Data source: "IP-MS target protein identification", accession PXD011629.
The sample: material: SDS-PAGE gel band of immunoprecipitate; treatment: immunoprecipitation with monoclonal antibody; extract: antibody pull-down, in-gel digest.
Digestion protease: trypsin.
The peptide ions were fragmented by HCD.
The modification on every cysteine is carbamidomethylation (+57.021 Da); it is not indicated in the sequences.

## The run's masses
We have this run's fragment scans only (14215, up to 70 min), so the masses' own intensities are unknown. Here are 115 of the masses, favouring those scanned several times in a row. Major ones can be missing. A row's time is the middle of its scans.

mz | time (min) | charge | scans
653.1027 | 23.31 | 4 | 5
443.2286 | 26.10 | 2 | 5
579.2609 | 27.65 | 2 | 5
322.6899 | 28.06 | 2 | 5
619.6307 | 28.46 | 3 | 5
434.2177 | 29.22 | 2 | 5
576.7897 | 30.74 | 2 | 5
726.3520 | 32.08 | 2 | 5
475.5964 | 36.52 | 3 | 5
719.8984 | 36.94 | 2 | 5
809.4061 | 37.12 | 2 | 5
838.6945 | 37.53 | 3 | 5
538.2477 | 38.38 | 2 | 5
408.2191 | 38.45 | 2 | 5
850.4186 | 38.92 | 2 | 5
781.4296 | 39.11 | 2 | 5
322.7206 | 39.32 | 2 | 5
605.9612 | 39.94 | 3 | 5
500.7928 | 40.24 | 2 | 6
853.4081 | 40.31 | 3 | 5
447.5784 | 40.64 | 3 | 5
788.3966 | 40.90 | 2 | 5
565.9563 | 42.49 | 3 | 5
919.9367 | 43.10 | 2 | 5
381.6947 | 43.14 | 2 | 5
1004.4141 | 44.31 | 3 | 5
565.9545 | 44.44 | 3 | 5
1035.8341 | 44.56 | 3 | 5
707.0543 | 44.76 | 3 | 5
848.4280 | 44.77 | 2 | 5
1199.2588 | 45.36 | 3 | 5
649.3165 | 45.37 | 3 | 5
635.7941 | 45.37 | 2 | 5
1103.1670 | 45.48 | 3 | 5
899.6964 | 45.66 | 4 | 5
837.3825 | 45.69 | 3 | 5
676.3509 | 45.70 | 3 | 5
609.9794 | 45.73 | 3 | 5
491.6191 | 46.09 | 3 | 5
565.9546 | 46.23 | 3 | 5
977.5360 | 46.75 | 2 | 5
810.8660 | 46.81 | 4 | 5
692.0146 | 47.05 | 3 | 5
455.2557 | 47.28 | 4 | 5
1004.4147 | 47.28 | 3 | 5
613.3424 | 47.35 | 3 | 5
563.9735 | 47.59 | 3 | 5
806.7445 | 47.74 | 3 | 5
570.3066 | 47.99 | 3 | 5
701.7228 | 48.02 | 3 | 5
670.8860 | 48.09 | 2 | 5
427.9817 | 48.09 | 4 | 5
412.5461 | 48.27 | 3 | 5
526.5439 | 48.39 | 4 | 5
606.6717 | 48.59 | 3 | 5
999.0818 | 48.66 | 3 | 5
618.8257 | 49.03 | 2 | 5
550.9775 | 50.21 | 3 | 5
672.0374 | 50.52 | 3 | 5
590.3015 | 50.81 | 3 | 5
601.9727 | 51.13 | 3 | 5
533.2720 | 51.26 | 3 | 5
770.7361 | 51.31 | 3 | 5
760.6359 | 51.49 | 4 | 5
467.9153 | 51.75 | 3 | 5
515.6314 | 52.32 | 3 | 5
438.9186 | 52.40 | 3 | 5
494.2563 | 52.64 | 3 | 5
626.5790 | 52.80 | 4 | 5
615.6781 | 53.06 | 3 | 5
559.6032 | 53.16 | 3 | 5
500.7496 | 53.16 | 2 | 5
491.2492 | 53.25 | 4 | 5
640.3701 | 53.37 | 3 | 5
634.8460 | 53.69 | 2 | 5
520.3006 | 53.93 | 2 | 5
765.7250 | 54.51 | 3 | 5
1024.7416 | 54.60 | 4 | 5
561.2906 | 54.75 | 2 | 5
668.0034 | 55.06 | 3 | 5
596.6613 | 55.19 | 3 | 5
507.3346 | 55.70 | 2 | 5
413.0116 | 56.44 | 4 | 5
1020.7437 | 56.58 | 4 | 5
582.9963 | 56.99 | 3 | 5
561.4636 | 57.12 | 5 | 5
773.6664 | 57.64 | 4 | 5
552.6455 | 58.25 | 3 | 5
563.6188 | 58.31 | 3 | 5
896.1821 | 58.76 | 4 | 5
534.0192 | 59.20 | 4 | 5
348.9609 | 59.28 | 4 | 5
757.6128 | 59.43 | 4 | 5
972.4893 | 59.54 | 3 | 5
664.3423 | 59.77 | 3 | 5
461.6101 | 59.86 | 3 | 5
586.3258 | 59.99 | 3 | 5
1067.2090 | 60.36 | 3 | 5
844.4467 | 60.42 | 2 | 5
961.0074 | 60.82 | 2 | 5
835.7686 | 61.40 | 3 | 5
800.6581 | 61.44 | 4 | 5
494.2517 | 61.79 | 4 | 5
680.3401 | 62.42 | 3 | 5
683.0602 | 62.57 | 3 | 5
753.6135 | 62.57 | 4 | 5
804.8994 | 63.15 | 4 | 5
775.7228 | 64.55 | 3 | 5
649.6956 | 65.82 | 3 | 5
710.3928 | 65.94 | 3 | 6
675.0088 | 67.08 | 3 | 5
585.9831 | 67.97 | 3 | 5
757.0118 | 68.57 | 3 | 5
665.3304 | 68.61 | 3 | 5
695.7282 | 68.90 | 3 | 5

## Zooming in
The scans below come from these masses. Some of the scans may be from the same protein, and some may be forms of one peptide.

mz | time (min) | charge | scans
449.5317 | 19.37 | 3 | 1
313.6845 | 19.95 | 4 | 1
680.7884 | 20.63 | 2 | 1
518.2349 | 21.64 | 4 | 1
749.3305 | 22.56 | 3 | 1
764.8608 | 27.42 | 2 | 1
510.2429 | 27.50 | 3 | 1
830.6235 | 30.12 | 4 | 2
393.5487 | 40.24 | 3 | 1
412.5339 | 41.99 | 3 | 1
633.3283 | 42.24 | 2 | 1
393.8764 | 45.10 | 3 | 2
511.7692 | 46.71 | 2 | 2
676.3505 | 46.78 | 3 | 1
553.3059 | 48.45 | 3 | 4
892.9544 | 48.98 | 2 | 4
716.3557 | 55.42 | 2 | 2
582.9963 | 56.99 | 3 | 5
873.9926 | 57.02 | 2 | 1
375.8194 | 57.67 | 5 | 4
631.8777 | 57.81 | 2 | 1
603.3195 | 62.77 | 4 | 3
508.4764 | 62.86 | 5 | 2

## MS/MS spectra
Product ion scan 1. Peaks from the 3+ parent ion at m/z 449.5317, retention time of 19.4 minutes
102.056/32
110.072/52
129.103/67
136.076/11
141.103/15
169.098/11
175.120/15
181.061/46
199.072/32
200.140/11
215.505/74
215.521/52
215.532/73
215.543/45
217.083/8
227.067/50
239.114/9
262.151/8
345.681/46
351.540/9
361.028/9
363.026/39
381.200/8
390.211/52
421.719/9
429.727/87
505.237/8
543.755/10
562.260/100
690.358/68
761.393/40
Identified fragments: y1 +R = 175.120; y2 +S = 262.151; y3 +Q = 390.211; y4 +D = 505.237; y5 +G = 562.260; y6 +K = 690.358; y6(2+) = 345.681; y7 +A = 761.393; y7(2+) = 381.200; y8(2+) +P = 429.727; b2-H2O = 227.067; a1 = 102.056; a2 = 217.083; internal PA-CO = 141.103; internal PA = 169.098; internal AK = 200.140
Proposed sequence: EDEDPAKGDQSR
How sure: 0.99

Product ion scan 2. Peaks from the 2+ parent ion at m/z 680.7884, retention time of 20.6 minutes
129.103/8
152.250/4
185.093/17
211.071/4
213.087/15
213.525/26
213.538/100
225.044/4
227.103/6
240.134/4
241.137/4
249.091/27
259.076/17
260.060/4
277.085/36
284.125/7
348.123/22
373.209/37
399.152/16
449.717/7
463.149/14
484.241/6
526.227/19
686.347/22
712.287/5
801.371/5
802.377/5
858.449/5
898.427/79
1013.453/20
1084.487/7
Identified fragments: y3 +PEK = 373.209; y6 +GQQ = 686.347; y7 +D = 801.371; y8 +P = 898.427; y8(2+) = 449.717; y9 +D = 1013.453; y10 +A = 1084.487; b2 +M[+15.9949]E = 277.085; b3 +A = 348.123; b4 +D = 463.149; y1-H2O = 129.103; y4-NH3 = 484.241; b2-CH4SO = 213.087; b2-H2O = 259.076; b3-CH4SO = 284.125; b4-CH4SO = 399.152; a2 = 249.091; internal PE = 227.103; internal PDGQQ = 526.227
Proposed sequence: M[+15.9949]EADPDGQQPEK
How sure: 0.99

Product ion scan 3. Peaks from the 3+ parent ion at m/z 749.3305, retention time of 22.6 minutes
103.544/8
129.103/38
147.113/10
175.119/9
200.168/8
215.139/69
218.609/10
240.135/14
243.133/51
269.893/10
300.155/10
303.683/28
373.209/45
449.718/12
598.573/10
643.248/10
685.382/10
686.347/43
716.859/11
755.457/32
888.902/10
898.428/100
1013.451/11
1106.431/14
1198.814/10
Against scan 2, this peptide measures about 885.41 Da heavier. The peaks in common include that scan's y3, y6, y8, y8(2+) and y9.
Identified fragments: y1 +K = 147.113; y3 +PE = 373.209; y6 +GQQ = 686.347; y8 +PD = 898.428; y8(2+) = 449.718; y9 +D = 1013.451; b2 +LE = 243.133; b3 +G = 300.155; y1-H2O = 129.103; a2 = 215.139
Proposed sequence: LEGAEEEKM[+15.9949]EADPDGQQPEK
How sure: 0.90

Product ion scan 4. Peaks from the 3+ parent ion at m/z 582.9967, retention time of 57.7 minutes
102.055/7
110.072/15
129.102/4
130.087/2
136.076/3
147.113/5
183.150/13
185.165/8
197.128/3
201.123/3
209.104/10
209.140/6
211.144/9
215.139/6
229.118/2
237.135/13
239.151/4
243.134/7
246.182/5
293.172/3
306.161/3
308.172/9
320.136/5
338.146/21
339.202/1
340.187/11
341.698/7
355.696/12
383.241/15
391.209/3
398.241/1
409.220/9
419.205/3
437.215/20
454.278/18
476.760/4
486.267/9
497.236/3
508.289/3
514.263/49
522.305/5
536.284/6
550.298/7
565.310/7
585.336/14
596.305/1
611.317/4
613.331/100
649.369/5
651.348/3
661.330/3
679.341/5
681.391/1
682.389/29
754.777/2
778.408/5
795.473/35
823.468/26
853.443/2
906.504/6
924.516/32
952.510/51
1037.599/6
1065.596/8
Identified fragments: y1 +K = 147.113; y2 +V = 246.182; y3 +H = 383.241; y4 +A = 454.278; y6 +VE = 682.389; y6(2+) = 341.698; y7 +L = 795.473; y7(2+) = 398.241; y8 +E = 924.516; y9 +L = 1037.599; b4 = 514.263; b5 +V = 613.331; b6(2+) +P = 355.696; b7 +L = 823.468; b8 +E = 952.510; b8(2+) = 476.760; b9 +L = 1065.596; y1-H2O = 129.102; y1-NH3 = 130.087; y5-H2O = 565.310; y8-H2O = 906.504; b2-NH3 = 239.151; b4-NH3 = 497.236; b5-NH3 = 596.305; a4 = 486.267; a5 = 585.336; internal PL-CO = 183.150; internal VP = 197.128; internal EV-CO = 201.123; internal AH = 209.104; internal HV-CO = 209.140; internal PL = 211.144; internal LE-CO = 215.139; internal EV = 229.118; internal HV = 237.135; internal LE = 243.134; internal AHV = 308.172; internal EAH-H2O = 320.136; internal EAH = 338.146; internal PLE = 340.187; internal VEAH = 437.215; imm. E = 102.055; imm. H = 110.072
Proposed sequence: VREEVPLELVEAHVK
How sure: 0.99

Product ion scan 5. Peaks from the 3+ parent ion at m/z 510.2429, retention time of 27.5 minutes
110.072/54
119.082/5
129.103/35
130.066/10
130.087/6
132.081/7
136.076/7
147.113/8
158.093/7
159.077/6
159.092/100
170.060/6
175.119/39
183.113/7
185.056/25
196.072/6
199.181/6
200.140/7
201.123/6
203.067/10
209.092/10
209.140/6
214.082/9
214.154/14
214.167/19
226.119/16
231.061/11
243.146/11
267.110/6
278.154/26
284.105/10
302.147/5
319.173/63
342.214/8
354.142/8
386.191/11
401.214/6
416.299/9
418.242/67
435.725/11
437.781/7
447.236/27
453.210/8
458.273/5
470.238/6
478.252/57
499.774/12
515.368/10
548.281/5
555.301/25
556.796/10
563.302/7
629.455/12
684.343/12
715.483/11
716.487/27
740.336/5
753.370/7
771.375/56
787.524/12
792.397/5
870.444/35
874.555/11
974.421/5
Identified fragments: y1 +R = 175.119; y3 +GS = 319.173; y4 +V = 418.242; y5 +H = 555.301; y5(2+) = 278.154; y6 +E = 684.343; y7 +S = 771.375; y7(2+) = 386.191; y8 +V = 870.444; y8(2+) = 435.725; y9(2+) +K = 499.774; y10(2+) +N = 556.796; b2 +DD = 231.061; b8 = 974.421; y1-NH3 = 158.093; y3-NH3 = 302.147; y4-NH3 = 401.214; y7-H2O = 753.370; y10-NH3(2+) = 548.281; b6-H2O = 740.336; a2 = 203.067; internal NK = 243.146; internal EH = 267.110; internal NKV = 342.214; internal SEH = 354.142; internal VSEH = 453.210; imm. H = 110.072; imm. W = 159.092
Proposed sequence: DDWNKVSEHVGSR
How sure: 0.99

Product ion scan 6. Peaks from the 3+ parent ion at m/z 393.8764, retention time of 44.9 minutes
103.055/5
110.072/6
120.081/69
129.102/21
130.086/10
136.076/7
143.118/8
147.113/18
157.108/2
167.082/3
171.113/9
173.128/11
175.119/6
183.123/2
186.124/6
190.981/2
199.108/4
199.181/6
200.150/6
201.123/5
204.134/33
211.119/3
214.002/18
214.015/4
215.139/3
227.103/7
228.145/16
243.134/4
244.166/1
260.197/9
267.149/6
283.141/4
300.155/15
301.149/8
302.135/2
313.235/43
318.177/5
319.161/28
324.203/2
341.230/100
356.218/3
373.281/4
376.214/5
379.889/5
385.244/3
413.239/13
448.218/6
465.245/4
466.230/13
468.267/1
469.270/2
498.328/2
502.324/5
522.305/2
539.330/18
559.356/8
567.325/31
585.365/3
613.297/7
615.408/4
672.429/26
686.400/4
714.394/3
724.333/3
Identified fragments: y1 +K = 147.113; y2 +G = 204.134; y3 +N[+0.9840] = 319.161; y4 +F = 466.230; y5 +F = 613.297; b2 +RA = 228.145; b3 +L = 341.230; b5 +PE = 567.325; b6 +F = 714.394; y1-H2O = 129.102; y1-NH3 = 130.086; y2-H2O = 186.124; y3-H2O = 301.149; y3-NH3 = 302.135; y4-H2O = 448.218; y6-H2O = 724.333; b2-NH3 = 211.119; b3-NH3 = 324.203; a2 = 200.150; a3 = 313.235; a5 = 539.330; a6 = 686.400; internal PE-CO = 199.108; internal PE = 227.103; imm. F = 120.081
Proposed sequence: RALPEFFN[+0.9840]GK
How sure: 0.99

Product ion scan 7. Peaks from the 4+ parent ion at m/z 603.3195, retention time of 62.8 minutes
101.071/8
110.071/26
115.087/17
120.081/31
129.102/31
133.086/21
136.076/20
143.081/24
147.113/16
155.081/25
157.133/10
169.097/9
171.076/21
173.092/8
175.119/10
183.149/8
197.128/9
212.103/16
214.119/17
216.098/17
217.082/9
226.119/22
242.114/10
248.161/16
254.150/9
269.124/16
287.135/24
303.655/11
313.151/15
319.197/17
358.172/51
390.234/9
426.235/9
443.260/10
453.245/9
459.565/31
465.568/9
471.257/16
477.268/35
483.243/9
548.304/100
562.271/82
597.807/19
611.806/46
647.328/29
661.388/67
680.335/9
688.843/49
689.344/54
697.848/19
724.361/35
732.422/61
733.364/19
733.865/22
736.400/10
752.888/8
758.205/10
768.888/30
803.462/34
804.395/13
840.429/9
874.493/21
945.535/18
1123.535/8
Identified fragments: y1 +K = 147.113; y2 +T = 248.161; y3 +A = 319.197; y4 +A = 390.234; y5 +S = 477.268; y6 +A = 548.304; y7 +L = 661.388; y8 +A = 732.422; y9 +A = 803.462; y10 +A = 874.493; y11 +A = 945.535; b6 = 736.400; b10 = 1123.535; b10(2+) = 562.271; b11(2+) +V = 611.806; b12(2+) +A = 647.328; b13(2+) +T = 697.848; b13(3+) = 465.568; b14(2+) +A = 733.364; b15(2+) +A = 768.888; b16(2+) +A = 804.395; y1-H2O = 129.102; b13-H2O(2+) = 688.843; b14-H2O(2+) = 724.361; internal AA-CO = 115.087; internal AA = 143.081; internal AT-H2O = 155.081; internal AT = 173.092; internal NV = 214.119; internal SE = 217.082; imm. H = 110.071; b13-H2O(2+) isotope = 689.344; b14(2+) isotope = 733.865
Proposed sequence: KVEHEISEGNVATAAAAALASAATK
How sure: 0.99

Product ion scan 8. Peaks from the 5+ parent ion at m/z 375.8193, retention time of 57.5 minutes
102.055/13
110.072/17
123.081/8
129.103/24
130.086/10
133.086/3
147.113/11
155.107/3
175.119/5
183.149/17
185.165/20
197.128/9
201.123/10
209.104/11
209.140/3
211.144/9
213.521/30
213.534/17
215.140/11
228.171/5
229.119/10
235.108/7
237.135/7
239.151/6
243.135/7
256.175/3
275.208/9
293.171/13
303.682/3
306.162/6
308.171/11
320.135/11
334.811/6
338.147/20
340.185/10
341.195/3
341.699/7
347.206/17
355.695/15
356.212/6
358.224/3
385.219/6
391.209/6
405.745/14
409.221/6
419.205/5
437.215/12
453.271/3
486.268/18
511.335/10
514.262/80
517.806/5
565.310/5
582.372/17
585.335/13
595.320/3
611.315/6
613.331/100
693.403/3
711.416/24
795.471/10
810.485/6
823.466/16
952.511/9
Against scan 4, this peptide measures about 128.09 Da heavier. The peaks in common include that scan's b4, b5, b6(2+), b7, b8 and y1. Shifted by that mass, divided by the ion's charge: that scan's y3 to 511.335 (y4 here), y4 to 582.372 (y5 here), y6 to 810.485 (y7 here), y6(2+) to 405.745 (y7(2+) here).
Identified fragments: y1 +K = 147.113; y2 +K = 275.208; y4 +HV = 511.335; y5 +A = 582.372; y6 +E = 711.416; y6(2+) = 356.212; y7 +V = 810.485; y7(2+) = 405.745; b2 +VR = 256.175; b3 +E = 385.219; b4 +E = 514.262; b5 +V = 613.331; b6(2+) +P = 355.695; b7 +L = 823.466; b8 +E = 952.511; y1-H2O = 129.103; y1-NH3 = 130.086; y6-H2O = 693.403; y6-H2O(2+) = 347.206; y9-H2O(2+) = 517.806; b2-NH3 = 239.151; b5-H2O = 595.320; a4 = 486.268; a5 = 585.335; a7 = 795.471; internal PL-CO = 183.149; internal VP = 197.128; internal EV-CO = 201.123; internal AH = 209.104; internal HV-CO = 209.140; internal PL = 211.144; internal LE-CO = 215.140; internal VK = 228.171; internal EV = 229.119; internal HV = 237.135; internal LE = 243.135; internal AHV = 308.171; internal EAH-H2O = 320.135; internal EAH = 338.147; internal PLE = 340.185; internal VEAH = 437.215; internal PLEL = 453.271; imm. E = 102.055; imm. H = 110.072
Proposed sequence: VREEVPLELVEAHVKK
How sure: 0.99

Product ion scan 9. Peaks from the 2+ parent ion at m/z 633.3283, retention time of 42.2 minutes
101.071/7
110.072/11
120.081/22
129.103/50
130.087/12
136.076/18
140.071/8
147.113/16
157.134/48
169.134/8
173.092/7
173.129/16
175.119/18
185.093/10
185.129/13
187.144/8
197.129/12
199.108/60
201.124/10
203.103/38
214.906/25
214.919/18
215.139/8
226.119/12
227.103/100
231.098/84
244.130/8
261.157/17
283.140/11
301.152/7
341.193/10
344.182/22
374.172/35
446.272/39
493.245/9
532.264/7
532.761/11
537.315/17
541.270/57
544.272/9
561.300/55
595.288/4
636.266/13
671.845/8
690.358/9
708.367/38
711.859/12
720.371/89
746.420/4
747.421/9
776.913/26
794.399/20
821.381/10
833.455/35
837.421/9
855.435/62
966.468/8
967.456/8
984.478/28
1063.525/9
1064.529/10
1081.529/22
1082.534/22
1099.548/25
Identified fragments: y1 +K = 147.113; y2 +N = 261.157; y4 +GK = 446.272; y5 +N[+0.9840] = 561.300; y6 +F = 708.367; y7 +F = 855.435; y8 +E = 984.478; y9 +P = 1081.529; y9(2+) = 541.270; b2 +AL = 185.129; y1-H2O = 129.103; y1-NH3 = 130.087; y2-NH3 = 244.130; y5-NH3 = 544.272; y8-H2O = 966.468; y8-NH3 = 967.456; y9-H2O = 1063.525; y9-H2O(2+) = 532.264; y9-NH3(2+) = 532.761; a2 = 157.134; internal N[+0.9840]GK = 301.152; internal PEF = 374.172; internal PEFFN[+0.9840] = 636.266; imm. F = 120.081; y9-H2O isotope = 1064.529; y9 isotope = 1082.534
Proposed sequence: ALPEFFN[+0.9840]GKNK
How sure: 0.99

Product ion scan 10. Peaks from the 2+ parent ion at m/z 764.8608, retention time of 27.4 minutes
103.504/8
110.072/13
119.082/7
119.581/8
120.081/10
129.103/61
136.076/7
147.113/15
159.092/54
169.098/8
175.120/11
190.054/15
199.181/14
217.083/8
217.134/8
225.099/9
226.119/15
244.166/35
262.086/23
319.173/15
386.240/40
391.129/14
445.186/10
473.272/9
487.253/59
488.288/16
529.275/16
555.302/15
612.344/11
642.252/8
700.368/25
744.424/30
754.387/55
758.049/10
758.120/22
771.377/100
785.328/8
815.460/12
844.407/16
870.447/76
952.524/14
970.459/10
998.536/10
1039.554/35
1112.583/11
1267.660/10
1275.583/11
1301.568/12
The same neutral mass as scan 5, in a different charge state and at about the same time. Recurring here: that scan's y1, y3, y5, y7 and y8.
Identified fragments: y1 +R = 175.120; y3 +GS = 319.173; y5 +HV = 555.302; y7 +SE = 771.377; y8 +V = 870.447; y9 +K = 998.536; y10 +N = 1112.583; b5-NH3 = 642.252; imm. H = 110.072; imm. W = 159.092
Proposed sequence: DDWNKVSEHVGSR
How sure: 0.99

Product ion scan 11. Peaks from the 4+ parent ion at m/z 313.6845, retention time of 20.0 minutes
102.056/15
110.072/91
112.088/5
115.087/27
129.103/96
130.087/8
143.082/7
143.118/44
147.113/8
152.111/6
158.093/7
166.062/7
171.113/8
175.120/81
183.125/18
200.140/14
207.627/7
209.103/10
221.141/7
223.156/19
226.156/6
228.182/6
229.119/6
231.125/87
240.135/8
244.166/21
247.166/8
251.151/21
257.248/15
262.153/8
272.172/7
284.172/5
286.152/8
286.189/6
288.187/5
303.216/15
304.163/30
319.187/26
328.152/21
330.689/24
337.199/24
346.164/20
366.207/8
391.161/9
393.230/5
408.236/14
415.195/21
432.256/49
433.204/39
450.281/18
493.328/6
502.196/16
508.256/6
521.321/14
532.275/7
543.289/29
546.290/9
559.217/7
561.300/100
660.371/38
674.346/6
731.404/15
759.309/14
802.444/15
Identified fragments: y1 +K = 147.113; y2 +R = 303.216; y2(2+) = 152.111; y3 +E = 432.256; y4 +E = 561.300; y5 +V = 660.371; y5(2+) = 330.689; y6 +A = 731.404; y6(2+) = 366.207; y7 +A = 802.444; b2 +AK = 200.140; b3 +H = 337.199; b4 +L = 450.281; b5 +A = 521.321; y1-H2O = 129.103; y1-NH3 = 130.087; y2-NH3 = 286.189; y3-H2O(2+) = 207.627; y4-H2O = 543.289; b3-H2O = 319.187; a5 = 493.328; internal EER = 415.195; imm. E = 102.056; imm. H = 110.072; imm. R-NH3 = 112.088
Proposed sequence: AKHLAAVEERK
How sure: 0.99

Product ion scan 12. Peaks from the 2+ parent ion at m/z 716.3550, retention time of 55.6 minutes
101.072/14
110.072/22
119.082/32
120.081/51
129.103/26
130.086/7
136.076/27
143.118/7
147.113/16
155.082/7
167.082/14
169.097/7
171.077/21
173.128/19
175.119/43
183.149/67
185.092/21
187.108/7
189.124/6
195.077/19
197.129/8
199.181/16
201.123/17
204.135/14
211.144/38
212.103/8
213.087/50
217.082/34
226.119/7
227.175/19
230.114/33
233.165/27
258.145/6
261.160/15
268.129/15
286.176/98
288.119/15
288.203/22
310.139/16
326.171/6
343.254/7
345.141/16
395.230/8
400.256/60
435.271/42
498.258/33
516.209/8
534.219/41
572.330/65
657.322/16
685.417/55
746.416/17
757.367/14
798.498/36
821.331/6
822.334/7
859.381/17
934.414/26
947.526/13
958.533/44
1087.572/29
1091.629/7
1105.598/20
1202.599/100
Identified fragments: y1 +R = 175.119; y2 +L = 288.203; y3 +F = 435.271; y4 +H = 572.330; y5 +L = 685.417; y6 +I = 798.498; y7 +C = 958.533; y8 +E = 1087.572; y9 +D = 1202.599; b2 +TQ = 230.114; b3 +D = 345.141; y10-NH3(2+) = 657.322; b2-H2O = 212.103; b2-NH3 = 213.087; imm. Q = 101.072; imm. H = 110.072; imm. F = 120.081
Proposed sequence: TQDECILHFLR
How sure: 0.99

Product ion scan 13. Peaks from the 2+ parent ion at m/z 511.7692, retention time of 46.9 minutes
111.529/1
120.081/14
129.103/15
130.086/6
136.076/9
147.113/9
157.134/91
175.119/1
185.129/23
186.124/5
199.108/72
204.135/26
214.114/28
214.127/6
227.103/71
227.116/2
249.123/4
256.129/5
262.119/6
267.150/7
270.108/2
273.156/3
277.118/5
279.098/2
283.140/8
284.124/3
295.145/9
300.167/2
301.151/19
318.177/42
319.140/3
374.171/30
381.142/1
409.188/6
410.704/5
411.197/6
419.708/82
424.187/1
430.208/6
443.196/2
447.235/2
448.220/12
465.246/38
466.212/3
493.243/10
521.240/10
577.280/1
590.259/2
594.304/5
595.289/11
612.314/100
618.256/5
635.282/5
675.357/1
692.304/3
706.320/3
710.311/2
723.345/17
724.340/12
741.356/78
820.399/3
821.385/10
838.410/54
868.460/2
Against scan 9, the neutral mass is about 243.12 Da lighter. Shared peaks include scan 9's b2 and y1. Moved by the same mass: that scan's y5 to 318.177 (y3 here), y6 to 465.246 (y4 here), y7 to 612.314 (y5 here), y8 to 741.356 (y6 here), y9 to 838.410 (y7 here).
Identified fragments: y1 +K = 147.113; y2 +G = 204.135; y3 +N = 318.177; y4 +F = 465.246; y5 +F = 612.314; y6 +E = 741.356; y7 +P = 838.410; y7(2+) = 419.708; b2 +AL = 185.129; y1-H2O = 129.103; y1-NH3 = 130.086; y2-H2O = 186.124; y3-H2O = 300.167; y3-NH3 = 301.151; y4-H2O = 447.235; y4-NH3 = 448.220; y5-NH3 = 595.289; y6-H2O = 723.345; y7-H2O = 820.399; y7-NH3 = 821.385; y7-H2O(2+) = 410.704; y7-NH3(2+) = 411.197; a2 = 157.134; internal PE-CO = 199.108; internal PE = 227.103; internal EF-CO = 249.123; internal FN = 262.119; internal FF-CO = 267.150; internal EF = 277.118; internal FF = 295.145; internal FNG = 319.140; internal PEF = 374.171; internal FFN = 409.188; internal EFF = 424.187; internal FFNG = 466.212; internal PEFF = 521.240; internal PEFFN = 635.282; internal PEFFNG = 692.304; imm. F = 120.081
Proposed sequence: ALPEFFNGK
How sure: 0.99

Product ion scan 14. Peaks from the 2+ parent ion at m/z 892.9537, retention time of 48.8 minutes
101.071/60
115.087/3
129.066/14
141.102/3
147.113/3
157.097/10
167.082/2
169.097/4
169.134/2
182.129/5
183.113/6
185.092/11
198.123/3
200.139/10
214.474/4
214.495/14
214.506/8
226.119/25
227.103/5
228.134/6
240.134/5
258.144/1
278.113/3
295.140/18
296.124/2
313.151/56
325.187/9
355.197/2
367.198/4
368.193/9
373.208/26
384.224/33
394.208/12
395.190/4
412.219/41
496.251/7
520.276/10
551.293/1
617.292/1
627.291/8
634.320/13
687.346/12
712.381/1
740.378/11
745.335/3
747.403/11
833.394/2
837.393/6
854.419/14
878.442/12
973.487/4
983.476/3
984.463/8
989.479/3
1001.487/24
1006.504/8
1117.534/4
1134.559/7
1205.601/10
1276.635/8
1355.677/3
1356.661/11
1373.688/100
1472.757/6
Identified fragments: y1 +K = 147.113; y3 +PE = 373.208; y4 +F = 520.276; y5 +N = 634.320; y6 +L = 747.403; y7 +M = 878.442; y8 +Q = 1006.504; y9 +Q = 1134.559; y10 +A = 1205.601; y11 +A = 1276.635; y12 +P = 1373.688; y12(2+) = 687.346; y13 +V = 1472.757; b2 +SP = 185.092; b3 +Q = 313.151; b4 +V = 412.219; y2-H2O = 258.144; y3-H2O = 355.197; y5-NH3 = 617.292; y8-NH3 = 989.479; y9-NH3 = 1117.534; y12-H2O = 1355.677; y12-NH3 = 1356.661; b2-H2O = 167.082; b3-H2O = 295.140; b3-NH3 = 296.124; b4-H2O = 394.208; b4-NH3 = 395.190; a2 = 157.097; a4 = 384.224; internal PA-CO = 141.102; internal PA = 169.097; internal PQ-CO = 198.123; internal QV-CO = 200.139; internal PQ = 226.119; internal PE = 227.103; internal QV = 228.134; internal PAA = 240.134; internal PQV = 325.187; internal PAAQ = 368.193; internal PAAQQ = 496.251; internal PAAQQM = 627.291; imm. Q = 101.071
Proposed sequence: SPQVPAAQQMLNFPEK
How sure: 0.99

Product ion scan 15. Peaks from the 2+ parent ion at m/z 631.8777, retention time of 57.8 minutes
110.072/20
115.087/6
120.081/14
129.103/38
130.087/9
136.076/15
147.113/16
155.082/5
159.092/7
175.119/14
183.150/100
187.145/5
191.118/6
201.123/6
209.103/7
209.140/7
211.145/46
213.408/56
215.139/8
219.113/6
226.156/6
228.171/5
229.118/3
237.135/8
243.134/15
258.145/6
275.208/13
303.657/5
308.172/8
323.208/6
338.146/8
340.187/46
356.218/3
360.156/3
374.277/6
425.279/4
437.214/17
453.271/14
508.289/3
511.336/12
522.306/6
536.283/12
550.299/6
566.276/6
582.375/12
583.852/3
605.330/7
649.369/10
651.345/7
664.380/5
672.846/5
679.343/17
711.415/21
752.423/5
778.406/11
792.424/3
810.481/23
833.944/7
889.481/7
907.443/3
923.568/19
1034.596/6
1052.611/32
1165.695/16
Against scan 8, the neutral mass is about 612.32 Da lighter. Recurring here: that scan's y1, y2, y4, y5, y6 and y7. Shifted by that mass: scan 8's b7 to 211.145 (b2 here), b8 to 340.187 (b3 here).
Identified fragments: y1 +K = 147.113; y2 +K = 275.208; y3 +V = 374.277; y4 +H = 511.336; y5 +A = 582.375; y6 +E = 711.415; y7 +V = 810.481; y8 +L = 923.568; y9 +E = 1052.611; y10 +L = 1165.695; b2 +PL = 211.145; b3 +E = 340.187; b4 +L = 453.271; b7 +VEA = 752.423; b8 +H = 889.481; y1-H2O = 129.103; y1-NH3 = 130.087; y9-H2O = 1034.596; a2 = 183.150; a4 = 425.279; internal VE-CO = 201.123; internal AH = 209.103; internal HV-CO = 209.140; internal LE-CO = 215.139; internal VK = 228.171; internal VE = 229.118; internal HV = 237.135; internal LE = 243.134; internal AHV = 308.172; internal EAH = 338.146; internal LEL = 356.218; internal VEAH = 437.214; imm. H = 110.072
Proposed sequence: PLELVEAHVKK
How sure: 0.99

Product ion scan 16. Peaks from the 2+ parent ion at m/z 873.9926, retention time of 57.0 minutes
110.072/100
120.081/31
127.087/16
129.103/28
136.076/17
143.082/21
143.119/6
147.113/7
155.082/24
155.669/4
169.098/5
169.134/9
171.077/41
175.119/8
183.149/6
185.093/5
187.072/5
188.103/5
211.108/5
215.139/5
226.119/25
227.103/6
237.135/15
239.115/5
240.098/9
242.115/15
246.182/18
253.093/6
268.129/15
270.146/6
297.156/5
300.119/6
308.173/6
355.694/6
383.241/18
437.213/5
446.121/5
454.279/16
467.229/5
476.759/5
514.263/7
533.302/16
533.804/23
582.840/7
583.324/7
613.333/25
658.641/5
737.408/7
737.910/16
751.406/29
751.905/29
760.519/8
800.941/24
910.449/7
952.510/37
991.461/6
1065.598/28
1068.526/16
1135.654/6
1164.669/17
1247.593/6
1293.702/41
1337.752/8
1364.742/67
The same neutral mass as scan 4, in a different charge state. The peaks in common include that scan's b5, b8, b8(2+), b9, y1, y2, y3 and y4.
Identified fragments: y1 +K = 147.113; y2 +V = 246.182; y3 +H = 383.241; y4 +A = 454.279; y5 +E = 583.324; b4 = 514.263; b5 +V = 613.333; b8 +PLE = 952.510; b8(2+) = 476.759; b9 +L = 1065.598; b9(2+) = 533.302; b10 +V = 1164.669; b10(2+) = 582.840; b11 +E = 1293.702; b12 +A = 1364.742; b13(2+) +H = 751.406; b14(2+) +V = 800.941; y1-H2O = 129.103; y13-H2O(2+) = 737.408; internal HV = 237.135; internal AHV = 308.173; internal VEAH = 437.213; imm. H = 110.072; b13(2+) isotope = 751.905
Proposed sequence: VREEVPLELVEAHVK
How sure: 0.99

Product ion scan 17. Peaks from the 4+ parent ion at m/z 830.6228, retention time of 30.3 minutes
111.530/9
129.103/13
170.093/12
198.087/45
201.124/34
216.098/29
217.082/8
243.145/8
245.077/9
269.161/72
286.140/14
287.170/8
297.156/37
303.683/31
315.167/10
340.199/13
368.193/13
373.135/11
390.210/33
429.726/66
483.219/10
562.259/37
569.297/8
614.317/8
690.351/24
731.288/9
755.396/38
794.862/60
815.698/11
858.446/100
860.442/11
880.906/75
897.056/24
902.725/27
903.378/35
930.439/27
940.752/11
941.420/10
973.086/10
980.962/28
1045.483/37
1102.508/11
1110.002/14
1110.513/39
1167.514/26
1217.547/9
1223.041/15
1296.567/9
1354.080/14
Against scan 1, this peptide measures about 1972.89 Da heavier. Shared peaks include that scan's y3, y5, y6 and y8(2+).
Identified fragments: y3 +QSR = 390.210; y5 +GD = 562.259; y6 +K = 690.351; y8 +PA = 858.446; y8(2+) = 429.726; y10 +ED = 1102.508; y11 +D = 1217.547; y15(2+) = 794.862; y17(2+) +TA = 880.906; y18(2+) +V = 930.439; y19(2+) +T = 980.962; y20(2+) +E = 1045.483; y21(2+) +E = 1110.002; y22(2+) +D = 1167.514; y25(3+) +DEQ = 902.725; b3 +GGT = 216.098; b4 +V = 315.167; b7 +ADL = 614.317; y23-NH3(2+) = 1223.041; b3-H2O = 198.087; b4-H2O = 297.156; b5-H2O = 368.193; b6-H2O = 483.219; a4 = 287.170; internal TV = 201.124; internal DE-CO = 217.082; internal GGK = 243.145; internal DE = 245.077; internal VAD = 286.140; internal DEQ = 373.135
Proposed sequence: GGTVADLDEQDEETVTAGGKEDEDPAKGDQSR
How sure: 0.99

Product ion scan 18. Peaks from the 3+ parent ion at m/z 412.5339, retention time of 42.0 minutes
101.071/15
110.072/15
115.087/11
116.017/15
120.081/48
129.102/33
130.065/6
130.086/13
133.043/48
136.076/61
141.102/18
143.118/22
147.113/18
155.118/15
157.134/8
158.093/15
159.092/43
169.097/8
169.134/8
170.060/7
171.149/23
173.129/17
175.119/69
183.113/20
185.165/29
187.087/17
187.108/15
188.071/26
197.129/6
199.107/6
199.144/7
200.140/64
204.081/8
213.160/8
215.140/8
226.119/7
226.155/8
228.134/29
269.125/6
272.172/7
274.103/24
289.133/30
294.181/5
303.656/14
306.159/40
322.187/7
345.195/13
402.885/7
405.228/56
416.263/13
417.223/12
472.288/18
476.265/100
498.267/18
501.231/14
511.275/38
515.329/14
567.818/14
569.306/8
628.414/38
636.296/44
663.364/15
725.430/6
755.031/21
Identified fragments: y1 +R = 175.119; y2 +M = 306.159; y3 +V = 405.228; y4 +A = 476.265; y5 +C = 636.296; b2 +NL = 228.134; b5 +TGD = 501.231; y1-NH3 = 158.093; y2-NH3 = 289.133; a2 = 200.140; internal TGD = 274.103; imm. C(cam) = 133.043
Proposed sequence: NLTGDVCAVMR
How sure: 0.99

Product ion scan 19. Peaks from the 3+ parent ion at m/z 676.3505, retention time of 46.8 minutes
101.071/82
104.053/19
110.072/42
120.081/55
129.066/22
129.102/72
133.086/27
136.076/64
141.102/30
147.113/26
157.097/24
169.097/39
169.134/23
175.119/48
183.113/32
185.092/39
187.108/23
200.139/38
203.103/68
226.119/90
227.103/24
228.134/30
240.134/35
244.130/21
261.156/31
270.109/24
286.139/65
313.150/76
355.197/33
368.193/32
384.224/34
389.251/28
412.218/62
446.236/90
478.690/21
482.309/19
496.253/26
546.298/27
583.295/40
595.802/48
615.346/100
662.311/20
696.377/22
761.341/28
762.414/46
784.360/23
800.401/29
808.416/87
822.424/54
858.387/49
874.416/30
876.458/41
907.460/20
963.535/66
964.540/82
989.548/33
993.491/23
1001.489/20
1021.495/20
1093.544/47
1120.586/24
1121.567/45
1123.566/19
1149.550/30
Relative to scan 14, this peptide measures about 242.14 Da heavier. Shared peaks include that scan's b2, b3, b4 and y1. Moved by the same mass: scan 14's y3 to 615.346 (y5 here), y4 to 762.414 (y6 here), y5 to 876.458 (y7 here), y6 to 989.548 (y8 here), y7 to 1120.586 (y9 here).
Identified fragments: y1 +K = 147.113; y2 +N = 261.156; y3 +K = 389.251; y5 +PE = 615.346; y6 +F = 762.414; y7 +N = 876.458; y8 +L = 989.548; y9 +M = 1120.586; y14(2+) = 808.416; b2 +SP = 185.092; b3 +Q = 313.150; b4 +V = 412.218; b9 = 907.460; y1-H2O = 129.102; y2-NH3 = 244.130; a2 = 157.097; a4 = 384.224; internal PAA = 240.134; internal PEK = 355.197; internal PAAQ = 368.193; internal PAAQQ = 496.253; imm. Q = 101.071; imm. M = 104.053; imm. F = 120.081
Proposed sequence: SPQVPAAQQMLNFPEKNK
How sure: 0.99
Another precursor seems to contribute: LGDVGM[+15.9949]AELCPGLLHPSSR (3+, m/z 675.67): y1 = 175.119; b3 = 286.139; y4 = 446.236; y5 = 583.295; y6 = 696.377; y9 = 963.535; y10 = 1123.566

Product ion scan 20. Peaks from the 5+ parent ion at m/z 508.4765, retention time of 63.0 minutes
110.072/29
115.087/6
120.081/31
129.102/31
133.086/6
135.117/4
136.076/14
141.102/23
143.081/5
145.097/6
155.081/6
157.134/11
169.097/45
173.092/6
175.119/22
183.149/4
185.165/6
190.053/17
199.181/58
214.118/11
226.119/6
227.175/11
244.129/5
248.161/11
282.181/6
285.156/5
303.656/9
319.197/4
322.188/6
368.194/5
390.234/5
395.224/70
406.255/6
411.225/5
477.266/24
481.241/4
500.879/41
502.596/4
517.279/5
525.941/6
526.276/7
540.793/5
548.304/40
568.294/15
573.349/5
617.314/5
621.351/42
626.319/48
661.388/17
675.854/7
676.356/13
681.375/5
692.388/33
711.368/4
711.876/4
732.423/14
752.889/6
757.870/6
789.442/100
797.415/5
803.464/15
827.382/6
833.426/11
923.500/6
Relative to scan 7, this peptide measures about 128.10 Da heavier. Recurring here: that scan's y2, y3, y4, y5, y6, y7, y8 and y9. Moved by the same mass, divided by the ion's charge: that scan's b10(2+) to 626.319 (b11(2+) here), b11(2+) to 675.854 (b12(2+) here), b12(2+) to 711.368 (b13(2+) here), b14(2+) to 797.415 (b15(2+) here).
Identified fragments: y2 +TK = 248.161; y3 +A = 319.197; y4 +A = 390.234; y5 +S = 477.266; y6 +A = 548.304; y7 +L = 661.388; y8 +A = 732.423; y9 +A = 803.464; b2(2+) +KK = 129.102; b9(2+) = 540.793; b11(2+) +GN = 626.319; b12(2+) +V = 675.854; b13(2+) +A = 711.368; b15(2+) +TA = 797.415; y16-H2O(2+) = 692.388; b11-H2O(2+) = 617.314; b14-H2O(2+) = 752.889; internal AAA = 214.118; internal ATA-H2O = 226.119; internal ATA = 244.129; internal NVA = 285.156; imm. H = 110.072
Proposed sequence: KKVEHEISEGNVATAAAAALASAATK
How sure: 0.99

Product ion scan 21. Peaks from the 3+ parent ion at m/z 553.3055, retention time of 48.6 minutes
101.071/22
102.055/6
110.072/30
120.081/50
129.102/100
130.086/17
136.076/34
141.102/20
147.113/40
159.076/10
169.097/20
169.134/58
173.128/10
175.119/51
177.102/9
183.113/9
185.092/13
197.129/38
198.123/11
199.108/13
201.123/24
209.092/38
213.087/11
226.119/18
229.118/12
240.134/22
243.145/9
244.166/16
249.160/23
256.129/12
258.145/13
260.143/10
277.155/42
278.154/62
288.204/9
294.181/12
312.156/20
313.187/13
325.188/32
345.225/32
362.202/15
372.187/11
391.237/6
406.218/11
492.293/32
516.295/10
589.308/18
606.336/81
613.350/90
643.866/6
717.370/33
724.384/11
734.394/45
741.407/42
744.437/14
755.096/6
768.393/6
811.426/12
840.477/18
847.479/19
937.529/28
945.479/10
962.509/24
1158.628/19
Identified fragments: y1 +R = 175.119; y2 +L = 288.204; y3 +G = 345.225; y4 +F = 492.293; y5 +N = 606.336; y6 +Q = 734.394; y7 +L = 847.479; y8 +D = 962.509; y10 +PV = 1158.628; y11(2+) +K = 643.866; b2 +NK = 243.145; b3 +E = 372.187; b7 = 811.426; b7(2+) = 406.218; y5-NH3 = 589.308; y6-NH3 = 717.370; y8-NH3 = 945.479; b2-NH3 = 226.119; internal PVD = 312.156; imm. Q = 101.071; imm. E = 102.055; imm. F = 120.081
Proposed sequence: NKEKPVDLQNFGLR
How sure: 0.99

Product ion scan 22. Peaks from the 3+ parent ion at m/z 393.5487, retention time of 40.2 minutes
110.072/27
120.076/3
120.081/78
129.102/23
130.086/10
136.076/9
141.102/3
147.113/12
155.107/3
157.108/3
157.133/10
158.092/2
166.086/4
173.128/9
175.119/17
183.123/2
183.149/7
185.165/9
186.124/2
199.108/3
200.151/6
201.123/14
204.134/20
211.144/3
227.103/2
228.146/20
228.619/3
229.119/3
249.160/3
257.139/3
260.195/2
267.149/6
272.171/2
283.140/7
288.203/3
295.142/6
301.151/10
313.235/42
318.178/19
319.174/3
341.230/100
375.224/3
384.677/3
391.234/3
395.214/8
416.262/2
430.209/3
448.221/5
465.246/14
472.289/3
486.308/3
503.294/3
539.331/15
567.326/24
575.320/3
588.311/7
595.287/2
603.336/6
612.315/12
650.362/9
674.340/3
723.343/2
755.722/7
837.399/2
Relative to scan 6, the neutral mass is about 0.98 Da lighter. Shared peaks include that scan's b2, b3, b5, y1 and y2. Shifted by that mass: that scan's y3 to 318.178, y4 to 465.246, y5 to 612.315.
Identified fragments: y1 +K = 147.113; y2 +G = 204.134; y3 +N = 318.178; y4 +F = 465.246; y5 +F = 612.315; b2 +RA = 228.146; b3 +L = 341.230; b5 +PE = 567.326; y1-H2O = 129.102; y1-NH3 = 130.086; y2-H2O = 186.124; y3-NH3 = 301.151; y4-NH3 = 448.221; y5-NH3 = 595.287; y6-H2O = 723.343; a2 = 200.151; a3 = 313.235; a5 = 539.331; internal LP-CO = 183.149; internal PE-CO = 199.108; internal LP = 211.144; internal PE = 227.103; internal FF-CO = 267.149; internal FF = 295.142; imm. F = 120.081
Proposed sequence: RALPEFFNGK
How sure: 0.99

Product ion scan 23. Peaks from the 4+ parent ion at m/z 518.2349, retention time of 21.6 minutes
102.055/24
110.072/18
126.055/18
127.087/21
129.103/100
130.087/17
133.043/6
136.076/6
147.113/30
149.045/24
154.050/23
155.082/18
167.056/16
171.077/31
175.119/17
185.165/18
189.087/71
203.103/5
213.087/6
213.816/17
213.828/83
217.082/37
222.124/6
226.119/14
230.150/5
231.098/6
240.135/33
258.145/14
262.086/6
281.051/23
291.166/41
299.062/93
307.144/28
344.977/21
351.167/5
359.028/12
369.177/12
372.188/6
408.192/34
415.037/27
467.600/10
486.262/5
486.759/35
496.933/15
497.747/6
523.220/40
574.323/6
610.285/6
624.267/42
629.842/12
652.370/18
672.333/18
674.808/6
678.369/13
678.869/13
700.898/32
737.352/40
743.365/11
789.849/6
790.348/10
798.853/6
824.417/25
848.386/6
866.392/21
Identified fragments: y1 +K = 147.113; y2 +C = 307.144; y3 +T = 408.192; y4 +D = 523.220; y5 +T = 624.267; y6 +L = 737.352; y6(2+) = 369.177; y7 +E = 866.392; y8(2+) +K = 497.747; y13(2+) = 798.853; b2 +SE = 217.082; y1-H2O = 129.103; y1-NH3 = 130.087; y7-H2O = 848.386; y10-H2O(2+) = 610.285; y11-H2O(2+) = 674.808; y13-H2O(2+) = 789.849; y13-NH3(2+) = 790.348; a2 = 189.087; internal ENK = 372.188; imm. E = 102.055; imm. C(cam) = 133.043
Proposed sequence: SEEKETEENKELTDTCK
How sure: 0.99

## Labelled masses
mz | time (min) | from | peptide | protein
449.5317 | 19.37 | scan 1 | EDEDPAKGDQSR | SMARCC1
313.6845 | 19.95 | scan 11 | AKHLAAVEERK | SMARCC1 (or a close relative)
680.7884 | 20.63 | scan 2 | M[+15.9949]EADPDGQQPEK | SMARCC1
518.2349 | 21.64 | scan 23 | SEEKETEENKELTDTCK | SMARCC1
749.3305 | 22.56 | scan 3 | LEGAEEEKM[+15.9949]EADPDGQQPEK | SMARCC1
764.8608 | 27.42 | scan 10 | DDWNKVSEHVGSR | SMARCC1 (or a close relative)
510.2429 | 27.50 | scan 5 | DDWNKVSEHVGSR | SMARCC1 (or a close relative)
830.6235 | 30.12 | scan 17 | GGTVADLDEQDEETVTAGGKEDEDPAKGDQSR | SMARCC1
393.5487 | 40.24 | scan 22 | RALPEFFNGK | SMARCC1 (or a close relative)
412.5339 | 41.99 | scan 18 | NLTGDVCAVMR | SMARCC1
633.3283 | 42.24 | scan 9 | ALPEFFN[+0.9840]GKNK | SMARCC1 (or a close relative)
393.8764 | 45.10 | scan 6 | RALPEFFN[+0.9840]GK | SMARCC1 (or a close relative)
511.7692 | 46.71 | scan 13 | ALPEFFNGK | SMARCC1 (or a close relative)
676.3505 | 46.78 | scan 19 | SPQVPAAQQMLNFPEKNK | SMARCC1
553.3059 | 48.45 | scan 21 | NKEKPVDLQNFGLR | SMARCC1
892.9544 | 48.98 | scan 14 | SPQVPAAQQMLNFPEK | SMARCC1
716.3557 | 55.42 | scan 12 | TQDECILHFLR | SMARCC1 (or a close relative)
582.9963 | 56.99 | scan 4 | VREEVPLELVEAHVK | SMARCC1
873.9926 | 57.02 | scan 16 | VREEVPLELVEAHVK | SMARCC1
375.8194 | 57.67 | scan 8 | VREEVPLELVEAHVKK | SMARCC1
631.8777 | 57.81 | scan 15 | PLELVEAHVKK | SMARCC1
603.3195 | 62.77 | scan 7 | KVEHEISEGNVATAAAAALASAATK | SMARCC1
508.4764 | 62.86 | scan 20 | KKVEHEISEGNVATAAAAALASAATK | SMARCC1

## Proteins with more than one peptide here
- Scans 1, 2, 3, 4, 5, 6, 7, 8, 9, 10, 11, 12, 13, 14, 15, 16, 17, 18, 19, 20, 21, 22 and 23: 20 peptides of SWI/SNF complex subunit SMARCC1 (SMARCC1, Q92922, Homo sapiens). These scans cover residues 402-433, 469-480, 514-524, 573-602, 640-663, 725-740, 773-792, 830-846 and 855-891 of its 1105 residues. 6 of the peptides could also come from a close relative.